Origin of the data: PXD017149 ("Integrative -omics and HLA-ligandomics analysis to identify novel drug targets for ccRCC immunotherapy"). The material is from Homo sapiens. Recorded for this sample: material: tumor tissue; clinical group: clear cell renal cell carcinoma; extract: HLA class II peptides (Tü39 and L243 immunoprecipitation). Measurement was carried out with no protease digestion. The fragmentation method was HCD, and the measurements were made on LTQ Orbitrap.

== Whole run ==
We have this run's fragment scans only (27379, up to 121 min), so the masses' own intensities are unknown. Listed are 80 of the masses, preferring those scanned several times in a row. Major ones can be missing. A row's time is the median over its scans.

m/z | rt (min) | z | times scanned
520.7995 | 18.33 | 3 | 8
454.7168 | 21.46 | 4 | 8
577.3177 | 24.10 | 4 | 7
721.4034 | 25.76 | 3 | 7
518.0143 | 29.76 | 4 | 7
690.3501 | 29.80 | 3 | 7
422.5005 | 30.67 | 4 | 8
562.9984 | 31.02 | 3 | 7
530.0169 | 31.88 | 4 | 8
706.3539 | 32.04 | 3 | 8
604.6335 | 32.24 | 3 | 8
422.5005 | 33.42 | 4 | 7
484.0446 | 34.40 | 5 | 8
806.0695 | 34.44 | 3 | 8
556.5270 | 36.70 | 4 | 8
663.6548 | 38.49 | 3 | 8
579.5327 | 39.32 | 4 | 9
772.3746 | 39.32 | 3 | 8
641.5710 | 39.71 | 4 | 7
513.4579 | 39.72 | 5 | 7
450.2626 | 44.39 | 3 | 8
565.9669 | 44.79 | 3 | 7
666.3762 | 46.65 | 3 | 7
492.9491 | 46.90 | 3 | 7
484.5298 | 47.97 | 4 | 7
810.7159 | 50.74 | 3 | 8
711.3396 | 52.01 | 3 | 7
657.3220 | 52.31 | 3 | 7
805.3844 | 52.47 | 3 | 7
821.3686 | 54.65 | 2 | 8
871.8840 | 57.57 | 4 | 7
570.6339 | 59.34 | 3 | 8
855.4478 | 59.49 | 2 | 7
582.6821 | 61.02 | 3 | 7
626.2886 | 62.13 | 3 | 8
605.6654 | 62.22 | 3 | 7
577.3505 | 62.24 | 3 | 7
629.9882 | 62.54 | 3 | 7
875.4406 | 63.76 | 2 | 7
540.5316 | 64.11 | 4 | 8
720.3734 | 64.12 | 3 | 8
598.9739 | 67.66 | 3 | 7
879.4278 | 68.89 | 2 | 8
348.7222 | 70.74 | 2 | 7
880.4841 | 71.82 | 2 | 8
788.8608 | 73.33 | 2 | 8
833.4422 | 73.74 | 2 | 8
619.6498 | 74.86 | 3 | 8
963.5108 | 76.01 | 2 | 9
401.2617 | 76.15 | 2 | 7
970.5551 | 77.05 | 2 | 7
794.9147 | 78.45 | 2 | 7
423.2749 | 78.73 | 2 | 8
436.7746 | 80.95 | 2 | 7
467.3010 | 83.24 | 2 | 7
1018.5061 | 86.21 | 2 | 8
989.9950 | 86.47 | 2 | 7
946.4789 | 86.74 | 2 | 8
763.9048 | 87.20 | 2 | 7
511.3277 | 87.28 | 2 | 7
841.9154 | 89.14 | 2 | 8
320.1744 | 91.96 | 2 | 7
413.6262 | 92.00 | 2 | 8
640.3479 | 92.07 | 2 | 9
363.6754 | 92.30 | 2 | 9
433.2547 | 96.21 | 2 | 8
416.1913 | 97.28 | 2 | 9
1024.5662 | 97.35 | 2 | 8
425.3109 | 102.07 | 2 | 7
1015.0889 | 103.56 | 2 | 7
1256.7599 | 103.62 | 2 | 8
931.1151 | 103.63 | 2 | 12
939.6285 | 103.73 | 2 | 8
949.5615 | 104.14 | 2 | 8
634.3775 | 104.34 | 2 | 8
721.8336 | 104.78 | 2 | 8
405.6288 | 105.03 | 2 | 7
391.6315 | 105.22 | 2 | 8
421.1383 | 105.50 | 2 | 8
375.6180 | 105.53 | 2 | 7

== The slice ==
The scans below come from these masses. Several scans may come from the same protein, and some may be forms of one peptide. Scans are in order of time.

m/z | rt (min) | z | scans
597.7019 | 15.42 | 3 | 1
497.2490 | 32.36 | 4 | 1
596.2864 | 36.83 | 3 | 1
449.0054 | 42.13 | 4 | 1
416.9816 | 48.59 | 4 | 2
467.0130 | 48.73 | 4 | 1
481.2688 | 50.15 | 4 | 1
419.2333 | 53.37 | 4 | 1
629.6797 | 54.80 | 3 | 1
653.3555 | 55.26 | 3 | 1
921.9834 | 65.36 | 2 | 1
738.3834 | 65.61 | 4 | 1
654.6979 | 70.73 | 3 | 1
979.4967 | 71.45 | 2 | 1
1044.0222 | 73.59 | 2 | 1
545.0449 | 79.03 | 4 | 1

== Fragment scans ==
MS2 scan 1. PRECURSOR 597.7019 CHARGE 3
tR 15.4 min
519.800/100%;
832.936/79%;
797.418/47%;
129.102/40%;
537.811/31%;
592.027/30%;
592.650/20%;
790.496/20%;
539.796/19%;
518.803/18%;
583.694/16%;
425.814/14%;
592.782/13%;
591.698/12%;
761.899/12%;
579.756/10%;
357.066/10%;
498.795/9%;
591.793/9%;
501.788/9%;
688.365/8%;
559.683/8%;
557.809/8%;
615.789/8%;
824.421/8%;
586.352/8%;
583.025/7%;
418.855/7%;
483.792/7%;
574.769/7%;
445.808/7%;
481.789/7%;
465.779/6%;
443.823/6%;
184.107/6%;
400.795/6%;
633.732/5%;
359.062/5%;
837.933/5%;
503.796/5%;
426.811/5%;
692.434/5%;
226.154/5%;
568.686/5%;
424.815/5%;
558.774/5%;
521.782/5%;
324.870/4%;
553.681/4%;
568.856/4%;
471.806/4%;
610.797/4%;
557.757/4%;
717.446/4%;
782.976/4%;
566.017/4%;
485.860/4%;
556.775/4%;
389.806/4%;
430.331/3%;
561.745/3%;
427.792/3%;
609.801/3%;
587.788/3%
Proposed peptides:
1. NPPVIQEEKPKKKKK, 0.25
2. anything else, 0.75
From: Protein disulfide-isomerase A3 (PDIA3, P30101), if the peptide is right
Peak labels: 692.434: y11++, 790.496: y13++, 559.683: y14+++, 129.102: y1-H2O, 557.809: b10-H2O++, 184.107: a2, 591.698: precursor-H2O+++, 592.027: precursor-NH3+++

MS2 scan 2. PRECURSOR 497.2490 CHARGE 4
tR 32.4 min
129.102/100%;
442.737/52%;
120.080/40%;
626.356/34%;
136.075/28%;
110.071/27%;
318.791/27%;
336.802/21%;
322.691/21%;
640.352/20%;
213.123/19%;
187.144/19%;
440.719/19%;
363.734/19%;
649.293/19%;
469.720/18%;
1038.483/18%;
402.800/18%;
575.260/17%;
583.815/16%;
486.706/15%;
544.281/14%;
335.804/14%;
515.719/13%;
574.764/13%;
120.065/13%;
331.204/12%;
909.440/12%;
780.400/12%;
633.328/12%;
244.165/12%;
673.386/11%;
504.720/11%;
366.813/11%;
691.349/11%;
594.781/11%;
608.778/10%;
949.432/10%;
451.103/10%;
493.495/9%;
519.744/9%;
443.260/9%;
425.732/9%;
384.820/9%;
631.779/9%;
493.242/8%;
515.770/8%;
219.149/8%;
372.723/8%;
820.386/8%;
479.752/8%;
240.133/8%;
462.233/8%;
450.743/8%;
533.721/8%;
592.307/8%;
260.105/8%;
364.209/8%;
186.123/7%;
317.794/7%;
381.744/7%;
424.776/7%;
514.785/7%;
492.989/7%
Proposed peptides:
1. KGEKFVMQEEFSRDGKA, 0.90
From: Protein disulfide-isomerase A3 (PDIA3, P30101)
Peak labels: 633.328: y6, 780.400: y7, 909.440: y8, 1038.483: y9, 519.744: y9++, 649.293: y11++, 186.123: b2, 443.260: b4, 574.764: y10-H2O++, 575.260: y10-NH3++, 594.781: b10-H2O++, 492.989: precursor-NH3++++, 120.080: F immonium, 493.242: precursor-NH3++++ isotope, 493.495: precursor-NH3++++ 2nd isotope

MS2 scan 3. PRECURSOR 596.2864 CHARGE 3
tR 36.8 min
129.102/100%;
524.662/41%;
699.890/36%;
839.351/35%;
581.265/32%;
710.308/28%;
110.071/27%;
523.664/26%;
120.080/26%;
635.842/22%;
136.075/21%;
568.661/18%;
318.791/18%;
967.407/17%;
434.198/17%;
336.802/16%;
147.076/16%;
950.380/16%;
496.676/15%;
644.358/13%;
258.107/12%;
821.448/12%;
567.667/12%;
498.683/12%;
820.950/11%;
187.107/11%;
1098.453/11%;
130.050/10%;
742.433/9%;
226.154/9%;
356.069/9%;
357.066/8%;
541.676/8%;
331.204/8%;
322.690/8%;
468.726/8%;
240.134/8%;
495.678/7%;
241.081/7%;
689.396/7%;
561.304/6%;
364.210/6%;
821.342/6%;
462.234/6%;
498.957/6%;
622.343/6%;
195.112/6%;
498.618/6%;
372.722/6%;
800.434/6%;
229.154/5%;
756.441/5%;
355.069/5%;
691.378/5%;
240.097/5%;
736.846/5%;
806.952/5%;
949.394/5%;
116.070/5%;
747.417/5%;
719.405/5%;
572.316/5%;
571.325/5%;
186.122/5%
Against scan 2, this peptide measures about 199.13 Da lighter. Recurring here: scan 2's b2. Moved by the same mass: scan 2's y6 to 434.198 (y4 here), y7 to 581.265 (y5 here), y8 to 710.308 (y6 here), y9 to 839.351 (y7 here).
Proposed peptides:
1. KGEKFVMQEEFSRDG, 0.99
From: Protein disulfide-isomerase A3 (PDIA3, P30101)
Peak labels: 434.198: y4, 581.265: y5, 710.308: y6, 839.351: y7, 967.407: y8, 1098.453: y9, 736.846: y12++, 186.122: b2, 689.396: b6, 821.342: y7-H2O, 949.394: y8-H2O, 950.380: y8-NH3, 572.316: b5-H2O, 462.234: internal-GEKF, 120.080: F immonium

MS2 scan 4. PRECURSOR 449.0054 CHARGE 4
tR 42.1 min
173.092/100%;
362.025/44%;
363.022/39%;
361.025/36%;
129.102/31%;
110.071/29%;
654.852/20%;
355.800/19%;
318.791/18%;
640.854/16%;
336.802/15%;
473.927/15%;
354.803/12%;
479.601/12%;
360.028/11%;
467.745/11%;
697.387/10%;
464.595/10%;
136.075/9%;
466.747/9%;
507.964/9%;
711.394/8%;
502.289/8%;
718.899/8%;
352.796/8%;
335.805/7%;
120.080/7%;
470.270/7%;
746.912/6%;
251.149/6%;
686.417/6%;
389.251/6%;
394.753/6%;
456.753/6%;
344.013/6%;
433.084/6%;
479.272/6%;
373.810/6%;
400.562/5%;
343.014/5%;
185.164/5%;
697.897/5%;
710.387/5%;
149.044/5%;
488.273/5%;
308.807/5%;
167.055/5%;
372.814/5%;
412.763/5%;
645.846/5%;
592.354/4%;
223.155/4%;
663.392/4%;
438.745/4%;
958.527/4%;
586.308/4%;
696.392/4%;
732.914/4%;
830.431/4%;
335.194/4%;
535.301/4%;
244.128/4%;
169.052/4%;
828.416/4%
Proposed peptides:
1. KSGRWVMLKNVHLAPG, 0.90
From: Cytoplasmic dynein 1 heavy chain 1 (DYNC1H1, Q14204)
Peak labels: 173.092: y2, 244.128: y3, 958.527: b8, 718.899: b12++, 479.601: b12+++, 696.392: b6-H2O, 828.416: b7-NH3, 535.301: b9-NH3++, 710.387: b12-NH3++, 479.272: internal-KNVH, 110.071: H immonium

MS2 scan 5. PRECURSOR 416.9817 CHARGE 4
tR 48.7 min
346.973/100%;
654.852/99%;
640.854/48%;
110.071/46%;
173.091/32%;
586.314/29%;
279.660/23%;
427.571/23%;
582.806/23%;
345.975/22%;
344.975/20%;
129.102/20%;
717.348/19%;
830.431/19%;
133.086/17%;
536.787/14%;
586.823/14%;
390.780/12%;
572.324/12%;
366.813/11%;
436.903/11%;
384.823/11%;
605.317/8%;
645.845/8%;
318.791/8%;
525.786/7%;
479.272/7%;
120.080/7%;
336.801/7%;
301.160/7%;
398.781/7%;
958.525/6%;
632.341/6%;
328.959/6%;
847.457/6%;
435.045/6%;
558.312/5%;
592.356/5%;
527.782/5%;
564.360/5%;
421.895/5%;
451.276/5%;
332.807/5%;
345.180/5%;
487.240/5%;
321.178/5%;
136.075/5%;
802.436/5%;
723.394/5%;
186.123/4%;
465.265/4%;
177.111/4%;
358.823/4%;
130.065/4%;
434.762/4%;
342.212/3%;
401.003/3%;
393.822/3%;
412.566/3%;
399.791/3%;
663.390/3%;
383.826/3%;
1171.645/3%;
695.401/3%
Relative to scan 4, the neutral mass is about 128.09 Da lighter. Recurring here: that scan's y2. Moved by the same mass, divided by the ion's charge: scan 4's b8 to 830.431 (b7 here), b12++ to 654.852 (b11++ here), b12+++ to 436.903 (b11+++ here).
Proposed peptides:
1. SGRWVMLKNVHLAPG, 0.99
From: Cytoplasmic dynein 1 heavy chain 1 (DYNC1H1, Q14204)
Peak labels: 173.091: y2, 301.160: b3, 487.240: b4, 586.314: b5, 717.348: b6, 830.431: b7, 958.525: b8, 536.787: b9++, 1171.645: b10, 654.852: b11++, 436.903: b11+++, 527.782: b9-H2O++, 645.845: b11-H2O++, 558.312: a5, 802.436: a7, 342.212: internal-KNV, 479.272: internal-KNVH, 110.071: H immonium

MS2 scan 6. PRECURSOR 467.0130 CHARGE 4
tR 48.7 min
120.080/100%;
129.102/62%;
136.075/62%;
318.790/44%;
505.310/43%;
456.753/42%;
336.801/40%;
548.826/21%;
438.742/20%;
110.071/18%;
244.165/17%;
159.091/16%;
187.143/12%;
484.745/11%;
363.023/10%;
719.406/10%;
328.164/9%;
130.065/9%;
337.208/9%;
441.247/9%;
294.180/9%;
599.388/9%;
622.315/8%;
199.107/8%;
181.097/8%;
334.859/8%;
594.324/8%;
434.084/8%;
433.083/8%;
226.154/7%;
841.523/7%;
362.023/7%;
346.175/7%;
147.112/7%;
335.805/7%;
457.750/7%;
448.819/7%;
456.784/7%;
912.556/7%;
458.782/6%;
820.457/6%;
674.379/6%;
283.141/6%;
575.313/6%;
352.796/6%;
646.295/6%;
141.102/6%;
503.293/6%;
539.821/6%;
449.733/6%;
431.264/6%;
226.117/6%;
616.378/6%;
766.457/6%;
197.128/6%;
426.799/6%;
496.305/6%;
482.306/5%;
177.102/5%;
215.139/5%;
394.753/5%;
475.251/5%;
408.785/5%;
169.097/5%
Proposed peptides:
1. FPTIYFSPANKKLNPK, 0.99
From: Protein disulfide-isomerase A3 (PDIA3, P30101)
Peak labels: 147.112: y1, 244.165: y2, 599.388: y5, 841.523: y7, 912.556: y8, 456.784: y8++, 505.310: y9++, 337.208: y9+++, 548.826: y10++, 346.175: b3, 622.315: b5, 129.102: y1-H2O, 226.154: y2-H2O, 539.821: y10-H2O++, 328.164: b3-H2O, 441.247: b4-H2O, 594.324: a5, 283.141: internal-PAN, 475.251: internal-PTIY, 120.080: F immonium, 136.075: Y immonium

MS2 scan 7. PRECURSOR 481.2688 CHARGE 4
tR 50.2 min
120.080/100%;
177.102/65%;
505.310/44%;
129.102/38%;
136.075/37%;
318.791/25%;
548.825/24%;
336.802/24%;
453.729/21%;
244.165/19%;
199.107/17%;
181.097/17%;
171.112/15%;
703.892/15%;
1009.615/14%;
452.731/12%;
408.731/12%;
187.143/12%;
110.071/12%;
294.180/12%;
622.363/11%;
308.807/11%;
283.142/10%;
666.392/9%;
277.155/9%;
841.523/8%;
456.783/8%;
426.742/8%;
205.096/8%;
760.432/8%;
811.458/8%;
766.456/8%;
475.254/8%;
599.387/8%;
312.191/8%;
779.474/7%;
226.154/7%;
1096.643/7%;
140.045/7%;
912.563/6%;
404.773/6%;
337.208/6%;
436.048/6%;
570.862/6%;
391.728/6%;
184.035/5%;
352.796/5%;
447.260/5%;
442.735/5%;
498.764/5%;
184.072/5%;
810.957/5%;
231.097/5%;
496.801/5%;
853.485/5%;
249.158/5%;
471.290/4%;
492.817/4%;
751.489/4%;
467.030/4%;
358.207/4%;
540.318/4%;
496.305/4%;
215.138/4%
Against scan 6, this peptide measures about 57.02 Da heavier. Shared peaks include scan 6's y2, y5, y7, y8, y8++, y9++, y9+++ and y10++.
Proposed peptides:
1. GFPTIYFSPANKKLNPK, 0.99
From: Protein disulfide-isomerase A3 (PDIA3, P30101)
Peak labels: 244.165: y2, 358.207: y3, 471.290: y4, 599.387: y5, 841.523: y7, 912.563: y8, 456.783: y8++, 1009.615: y9, 505.310: y9++, 337.208: y9+++, 1096.643: y10, 548.825: y10++, 622.363: y11++, 703.892: y12++, 760.432: y13++, 810.957: y14++, 205.096: b2, 129.102: y1-H2O, 226.154: y2-H2O, 496.801: y9-NH3++, 177.102: a2, 171.112: internal-PT-CO, 181.097: internal-PT-H2O, 187.143: internal-TI-CO, 199.107: internal-PT, 215.138: internal-TI, 249.158: internal-IY-CO, 277.155: internal-IY, 294.180: internal-PTI-H2O, 312.191: internal-PTI, 475.254: internal-PTIY, 120.080: F immonium, 136.075: Y immonium, 811.458: y14++ isotope

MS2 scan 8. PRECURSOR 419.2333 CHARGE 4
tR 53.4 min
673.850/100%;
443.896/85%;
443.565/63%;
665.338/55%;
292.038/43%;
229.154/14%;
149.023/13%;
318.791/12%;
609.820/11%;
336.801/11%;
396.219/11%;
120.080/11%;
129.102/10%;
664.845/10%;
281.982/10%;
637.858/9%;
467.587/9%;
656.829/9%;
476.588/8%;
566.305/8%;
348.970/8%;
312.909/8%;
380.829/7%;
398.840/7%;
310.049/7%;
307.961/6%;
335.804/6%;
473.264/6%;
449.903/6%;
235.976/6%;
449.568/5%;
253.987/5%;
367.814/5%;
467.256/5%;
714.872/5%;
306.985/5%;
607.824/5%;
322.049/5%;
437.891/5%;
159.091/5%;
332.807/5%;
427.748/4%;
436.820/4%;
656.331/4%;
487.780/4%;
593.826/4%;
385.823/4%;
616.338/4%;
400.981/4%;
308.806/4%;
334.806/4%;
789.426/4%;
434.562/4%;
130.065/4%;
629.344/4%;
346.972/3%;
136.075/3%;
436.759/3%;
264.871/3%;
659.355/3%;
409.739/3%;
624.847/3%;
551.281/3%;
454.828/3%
Proposed peptides:
1. QSWRKERFLDVPL, 0.90
From: Folate receptor beta (FOLR2, P14207)
Peak labels: 229.154: y2, 616.338: b9++, 673.850: b10++, 449.568: b10+++, 551.281: b8-NH3++, 607.824: b9-NH3++, 664.845: b10-H2O++, 665.338: b10-NH3++, 714.872: b11-NH3++, 120.080: F immonium, 159.091: W immonium, 449.903: b10+++ isotope

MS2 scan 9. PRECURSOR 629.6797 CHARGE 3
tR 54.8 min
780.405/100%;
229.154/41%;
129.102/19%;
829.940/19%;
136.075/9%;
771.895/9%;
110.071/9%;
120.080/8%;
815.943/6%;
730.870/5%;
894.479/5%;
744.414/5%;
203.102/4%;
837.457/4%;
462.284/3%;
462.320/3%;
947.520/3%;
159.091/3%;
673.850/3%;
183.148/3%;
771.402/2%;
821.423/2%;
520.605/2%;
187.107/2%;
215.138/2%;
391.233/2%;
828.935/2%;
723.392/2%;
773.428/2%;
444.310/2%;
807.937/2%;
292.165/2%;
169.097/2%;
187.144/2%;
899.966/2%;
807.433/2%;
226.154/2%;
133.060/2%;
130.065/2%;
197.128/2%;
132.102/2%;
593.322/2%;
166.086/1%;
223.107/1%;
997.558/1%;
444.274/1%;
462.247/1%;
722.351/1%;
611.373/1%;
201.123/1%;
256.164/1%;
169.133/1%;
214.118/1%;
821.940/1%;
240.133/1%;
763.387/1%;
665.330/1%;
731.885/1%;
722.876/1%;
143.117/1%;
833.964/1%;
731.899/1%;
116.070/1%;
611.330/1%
Proposed peptides:
1. VNQSWRKERFLDVPL, 0.99
From: Folate receptor beta (FOLR2, P14207)
Peak labels: 132.102: y1, 229.154: y2, 773.428: y12++, 837.457: y13++, 894.479: y14++, 214.118: b2, 780.405: b12++, 829.940: b13++, 771.895: b12-NH3++, 821.423: b13-NH3++, 169.133: internal-VP-CO, 197.128: internal-VP, 120.080: F immonium, 159.091: W immonium

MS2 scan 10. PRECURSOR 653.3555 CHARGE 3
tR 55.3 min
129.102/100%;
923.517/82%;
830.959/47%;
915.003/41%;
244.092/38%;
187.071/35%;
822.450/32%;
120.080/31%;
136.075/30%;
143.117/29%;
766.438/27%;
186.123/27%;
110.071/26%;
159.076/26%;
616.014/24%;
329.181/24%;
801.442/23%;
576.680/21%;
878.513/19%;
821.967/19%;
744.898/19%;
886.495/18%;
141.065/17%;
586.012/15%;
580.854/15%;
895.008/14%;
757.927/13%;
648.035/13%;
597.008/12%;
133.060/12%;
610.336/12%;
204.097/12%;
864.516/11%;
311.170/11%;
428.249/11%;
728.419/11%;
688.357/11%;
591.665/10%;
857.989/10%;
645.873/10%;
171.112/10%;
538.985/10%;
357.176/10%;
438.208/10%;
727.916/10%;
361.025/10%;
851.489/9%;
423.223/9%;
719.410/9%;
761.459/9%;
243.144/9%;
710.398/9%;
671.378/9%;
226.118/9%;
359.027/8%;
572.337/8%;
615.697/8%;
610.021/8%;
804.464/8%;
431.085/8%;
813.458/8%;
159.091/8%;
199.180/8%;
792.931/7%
Proposed peptides:
1. GEGIILFRPSHLTNKFE, 0.90
From: Protein disulfide-isomerase A3 (PDIA3, P30101)
Peak labels: 423.223: y3, 688.357: y11++, 744.898: y12++, 801.442: y13++, 857.989: y14++, 886.495: y15++, 187.071: b2, 244.092: b3, 357.176: b4, 792.931: y13-NH3++, 159.076: a2, 329.181: a4, 110.071: H immonium, 120.080: F immonium

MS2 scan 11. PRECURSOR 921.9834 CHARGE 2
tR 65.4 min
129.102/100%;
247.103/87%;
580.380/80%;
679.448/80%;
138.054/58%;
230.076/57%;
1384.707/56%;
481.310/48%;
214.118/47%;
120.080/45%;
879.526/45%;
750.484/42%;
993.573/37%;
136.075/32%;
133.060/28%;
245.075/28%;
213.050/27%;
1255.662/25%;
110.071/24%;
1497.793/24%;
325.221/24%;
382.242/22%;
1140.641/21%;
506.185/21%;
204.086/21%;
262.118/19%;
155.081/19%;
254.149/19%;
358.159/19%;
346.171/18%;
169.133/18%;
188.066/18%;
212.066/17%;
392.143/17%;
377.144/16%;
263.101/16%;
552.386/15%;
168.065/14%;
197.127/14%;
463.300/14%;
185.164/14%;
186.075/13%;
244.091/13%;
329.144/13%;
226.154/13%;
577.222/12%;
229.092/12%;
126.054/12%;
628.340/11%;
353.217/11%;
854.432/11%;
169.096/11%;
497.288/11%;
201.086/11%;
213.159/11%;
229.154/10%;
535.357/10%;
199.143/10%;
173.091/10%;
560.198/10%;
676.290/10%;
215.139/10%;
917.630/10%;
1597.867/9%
Proposed peptides:
1. GPVKVVVAENFDEIVNN, 0.99
From: Protein disulfide-isomerase A3 (PDIA3, P30101)
Peak labels: 133.060: y1, 247.103: y2, 346.171: y3, 155.081: b2, 254.149: b3, 382.242: b4, 481.310: b5, 580.380: b6, 679.448: b7, 750.484: b8, 879.526: b9, 993.573: b10, 497.288: b10++, 1140.641: b11, 1255.662: b12, 628.340: b12++, 1384.707: b13, 1497.793: b14, 229.092: y2-H2O, 230.076: y2-NH3, 329.144: y3-NH3, 463.300: b5-H2O, 226.154: a3, 552.386: a6, 169.133: internal-PV-CO, 173.091: internal-AE-CO, 185.164: internal-IV-CO, 197.127: internal-PV, 199.143: internal-VV, 201.086: internal-AE, 213.159: internal-IV, 214.118: internal-VN, 244.091: internal-EN, 245.075: internal-DE, 262.118: internal-NF, 263.101: internal-FD, 325.221: internal-PVK, 358.159: internal-DEI, 377.144: internal-NFD, 392.143: internal-FDE, 506.185: internal-ENFD, 120.080: F immonium

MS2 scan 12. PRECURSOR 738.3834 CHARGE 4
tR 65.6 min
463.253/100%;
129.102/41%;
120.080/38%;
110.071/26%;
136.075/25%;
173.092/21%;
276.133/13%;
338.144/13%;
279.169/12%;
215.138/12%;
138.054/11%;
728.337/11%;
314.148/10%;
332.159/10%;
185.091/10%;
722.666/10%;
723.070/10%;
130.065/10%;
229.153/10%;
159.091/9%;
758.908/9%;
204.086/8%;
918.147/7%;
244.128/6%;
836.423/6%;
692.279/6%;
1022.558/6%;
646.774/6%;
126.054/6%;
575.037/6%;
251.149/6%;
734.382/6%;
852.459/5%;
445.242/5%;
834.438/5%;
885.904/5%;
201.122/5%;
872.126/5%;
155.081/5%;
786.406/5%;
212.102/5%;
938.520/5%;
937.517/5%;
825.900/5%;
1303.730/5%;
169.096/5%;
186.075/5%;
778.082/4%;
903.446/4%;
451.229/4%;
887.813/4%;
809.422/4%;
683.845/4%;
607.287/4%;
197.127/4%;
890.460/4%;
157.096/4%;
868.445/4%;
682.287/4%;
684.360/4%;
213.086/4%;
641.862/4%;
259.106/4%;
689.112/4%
Proposed peptides: no reliable match

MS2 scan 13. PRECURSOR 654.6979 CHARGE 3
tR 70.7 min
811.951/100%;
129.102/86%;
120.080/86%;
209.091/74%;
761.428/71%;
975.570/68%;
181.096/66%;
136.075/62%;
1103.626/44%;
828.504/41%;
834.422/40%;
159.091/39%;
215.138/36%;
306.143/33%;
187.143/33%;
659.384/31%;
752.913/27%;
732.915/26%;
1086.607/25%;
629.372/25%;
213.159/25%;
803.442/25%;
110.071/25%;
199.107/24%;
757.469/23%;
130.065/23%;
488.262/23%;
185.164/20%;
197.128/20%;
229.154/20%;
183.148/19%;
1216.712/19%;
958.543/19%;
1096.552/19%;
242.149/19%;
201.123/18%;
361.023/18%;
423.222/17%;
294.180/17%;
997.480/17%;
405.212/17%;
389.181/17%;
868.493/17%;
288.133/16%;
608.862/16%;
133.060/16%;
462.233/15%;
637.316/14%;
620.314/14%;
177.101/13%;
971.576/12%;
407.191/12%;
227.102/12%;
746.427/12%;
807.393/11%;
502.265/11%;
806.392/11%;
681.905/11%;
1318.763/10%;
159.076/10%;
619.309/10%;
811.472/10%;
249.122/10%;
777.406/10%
Proposed peptides:
1. EPITGFTLQFAKRLQVN, 0.99
From: Platelet glycoprotein 4 (CD36, P16671)
Peak labels: 133.060: y1, 629.372: y5, 757.469: y6, 828.504: y7, 975.570: y8, 1103.626: y9, 1216.712: y10, 608.862: y10++, 659.384: y11++, 732.915: y12++, 761.428: y13++, 811.951: y14++, 868.493: y15++, 227.102: b2, 811.472: y7-NH3, 958.543: y8-NH3, 1086.607: y9-NH3, 752.913: y13-NH3++, 803.442: y14-NH3++, 209.091: b2-H2O, 423.222: b4-H2O, 199.107: a2, 159.076: internal-TG, 187.143: internal-IT-CO, 197.128: internal-IT-H2O, 215.138: internal-IT, 242.149: internal-LQ, 249.122: internal-FT, 288.133: internal-TGF-H2O, 306.143: internal-TGF, 407.191: internal-TGFT, 120.080: F immonium

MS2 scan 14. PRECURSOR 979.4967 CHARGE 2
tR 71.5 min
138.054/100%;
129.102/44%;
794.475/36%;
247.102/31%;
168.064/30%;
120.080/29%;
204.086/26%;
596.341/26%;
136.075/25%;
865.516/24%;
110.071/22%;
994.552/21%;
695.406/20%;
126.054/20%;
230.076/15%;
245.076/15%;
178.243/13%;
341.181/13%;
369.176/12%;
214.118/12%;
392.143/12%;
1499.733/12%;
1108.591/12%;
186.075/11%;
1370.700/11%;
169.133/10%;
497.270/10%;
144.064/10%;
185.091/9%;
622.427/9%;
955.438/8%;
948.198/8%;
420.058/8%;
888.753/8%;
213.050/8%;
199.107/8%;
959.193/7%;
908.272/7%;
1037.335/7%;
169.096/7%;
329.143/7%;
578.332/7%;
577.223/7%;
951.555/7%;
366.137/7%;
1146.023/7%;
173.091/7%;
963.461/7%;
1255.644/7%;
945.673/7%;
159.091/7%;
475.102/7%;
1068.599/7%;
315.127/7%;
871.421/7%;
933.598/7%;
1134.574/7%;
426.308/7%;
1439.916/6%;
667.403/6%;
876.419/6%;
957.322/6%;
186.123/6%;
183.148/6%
Against scan 11, the neutral mass is about 115.03 Da heavier. The peaks in common include scan 11's y2. Moved by the same mass: scan 11's b3 to 369.176 (b4 here), b4 to 497.270 (b5 here), b5 to 596.341 (b6 here), b6 to 695.406 (b7 here), b7 to 794.475 (b8 here).
Proposed peptides:
1. DGPVKVVVAENFDEIVNN, 0.99
From: Protein disulfide-isomerase A3 (PDIA3, P30101)
Peak labels: 247.102: y2, 369.176: b4, 497.270: b5, 596.341: b6, 695.406: b7, 794.475: b8, 865.516: b9, 994.552: b10, 1108.591: b11, 1370.700: b13, 1499.733: b14, 230.076: y2-NH3, 329.143: y3-NH3, 578.332: b6-H2O, 341.181: a4, 315.127: internal-AEN, 392.143: internal-FDE, 426.308: internal-VKVV, 622.427: internal-PVKVVV, 120.080: F immonium

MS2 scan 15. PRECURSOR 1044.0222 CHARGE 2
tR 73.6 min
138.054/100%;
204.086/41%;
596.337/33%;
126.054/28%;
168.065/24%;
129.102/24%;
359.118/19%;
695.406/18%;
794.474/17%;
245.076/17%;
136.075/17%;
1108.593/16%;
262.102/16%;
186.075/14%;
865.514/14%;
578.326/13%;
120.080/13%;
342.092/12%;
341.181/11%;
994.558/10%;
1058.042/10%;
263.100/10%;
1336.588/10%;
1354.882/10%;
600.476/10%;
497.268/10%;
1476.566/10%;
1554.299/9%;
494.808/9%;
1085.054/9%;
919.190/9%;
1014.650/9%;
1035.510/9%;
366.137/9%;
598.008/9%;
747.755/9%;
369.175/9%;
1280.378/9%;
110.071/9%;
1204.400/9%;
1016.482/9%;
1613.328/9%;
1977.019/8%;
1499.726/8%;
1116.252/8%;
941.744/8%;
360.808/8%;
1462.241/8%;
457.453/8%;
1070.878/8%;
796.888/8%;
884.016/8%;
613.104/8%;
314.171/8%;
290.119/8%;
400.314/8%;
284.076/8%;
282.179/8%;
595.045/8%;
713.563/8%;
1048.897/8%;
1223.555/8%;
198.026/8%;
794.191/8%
Relative to scan 14, this peptide measures about 129.05 Da heavier. Recurring here: scan 14's b5, b6, b7, b8, b9, b10, b11 and b14.
Proposed peptides:
1. DGPVKVVVAENFDEIVNNE, 0.99
From: Protein disulfide-isomerase A3 (PDIA3, P30101)
Peak labels: 262.102: y2, 369.175: b4, 497.268: b5, 596.337: b6, 695.406: b7, 794.474: b8, 865.514: b9, 994.558: b10, 1108.593: b11, 1499.726: b14, 245.076: y2-NH3, 359.118: y3-NH3, 578.326: b6-H2O, 341.181: a4, 120.080: F immonium

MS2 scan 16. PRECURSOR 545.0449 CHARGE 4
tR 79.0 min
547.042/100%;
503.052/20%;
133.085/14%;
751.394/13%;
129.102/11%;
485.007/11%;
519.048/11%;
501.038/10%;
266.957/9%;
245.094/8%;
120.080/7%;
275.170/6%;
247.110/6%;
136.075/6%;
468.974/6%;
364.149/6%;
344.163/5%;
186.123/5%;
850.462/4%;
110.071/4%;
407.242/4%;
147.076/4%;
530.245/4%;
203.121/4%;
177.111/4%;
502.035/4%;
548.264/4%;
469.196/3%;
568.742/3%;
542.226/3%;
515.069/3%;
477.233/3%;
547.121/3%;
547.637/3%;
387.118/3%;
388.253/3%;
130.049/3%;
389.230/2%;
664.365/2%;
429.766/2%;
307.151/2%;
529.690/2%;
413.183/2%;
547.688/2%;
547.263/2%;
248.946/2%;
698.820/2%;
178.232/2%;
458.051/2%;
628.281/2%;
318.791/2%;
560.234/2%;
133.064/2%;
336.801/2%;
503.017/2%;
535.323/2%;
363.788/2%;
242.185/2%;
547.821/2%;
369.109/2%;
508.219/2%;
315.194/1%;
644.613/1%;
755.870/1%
Proposed peptides:
1. KDVLLVAQGEM(ox)ALEEFLKQ, 0.80
2. anything else, 0.20
From: Cytoplasmic dynein 1 heavy chain 1 (DYNC1H1, Q14204), if the peptide is right
Peak labels: 147.076: y1, 275.170: y2, 388.253: y3, 535.323: y4, 664.365: y5, 130.049: y1-NH3, 120.080: F immonium

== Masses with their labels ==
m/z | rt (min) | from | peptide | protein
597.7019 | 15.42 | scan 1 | NPPVIQEEKPKKKKK (only a guess) | PDIA3, if the peptide is right
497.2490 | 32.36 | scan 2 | KGEKFVMQEEFSRDGKA | PDIA3
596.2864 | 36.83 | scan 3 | KGEKFVMQEEFSRDG | PDIA3
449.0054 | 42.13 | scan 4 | KSGRWVMLKNVHLAPG | DYNC1H1
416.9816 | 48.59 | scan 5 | SGRWVMLKNVHLAPG | DYNC1H1
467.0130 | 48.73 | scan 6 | FPTIYFSPANKKLNPK | PDIA3
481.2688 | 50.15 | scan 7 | GFPTIYFSPANKKLNPK | PDIA3
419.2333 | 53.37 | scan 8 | QSWRKERFLDVPL | FOLR2
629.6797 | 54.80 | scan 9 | VNQSWRKERFLDVPL | FOLR2
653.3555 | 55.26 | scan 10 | GEGIILFRPSHLTNKFE | PDIA3
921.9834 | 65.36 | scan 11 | GPVKVVVAENFDEIVNN | PDIA3
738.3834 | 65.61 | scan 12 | unknown | -
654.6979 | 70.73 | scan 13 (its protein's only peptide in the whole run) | EPITGFTLQFAKRLQVN | CD36 (rests on one peptide)
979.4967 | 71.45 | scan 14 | DGPVKVVVAENFDEIVNN | PDIA3
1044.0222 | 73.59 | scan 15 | DGPVKVVVAENFDEIVNNE | PDIA3
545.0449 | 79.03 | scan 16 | KDVLLVAQGEM(ox)ALEEFLKQ (uncertain) | DYNC1H1, if the peptide is right

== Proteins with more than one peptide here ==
- Scans 2, 3, 6, 7, 10, 11, 14 and 15: 8 peptides of Protein disulfide-isomerase A3 (PDIA3, P30101). These scans cover residues 200-216, 332-348, 375-393 and 449-465 of its 505 residues. Scan 1 may belong here too.
- Scans 4 and 5: 2 peptides of Cytoplasmic dynein 1 heavy chain 1 (DYNC1H1, Q14204). These scans cover residues 4089-4104 of its 4646 residues. Scan 16 may belong here too.
- Scans 8 and 9: 2 peptides of Folate receptor beta (FOLR2, P14207). These scans cover residues 114-128 of its 255 residues.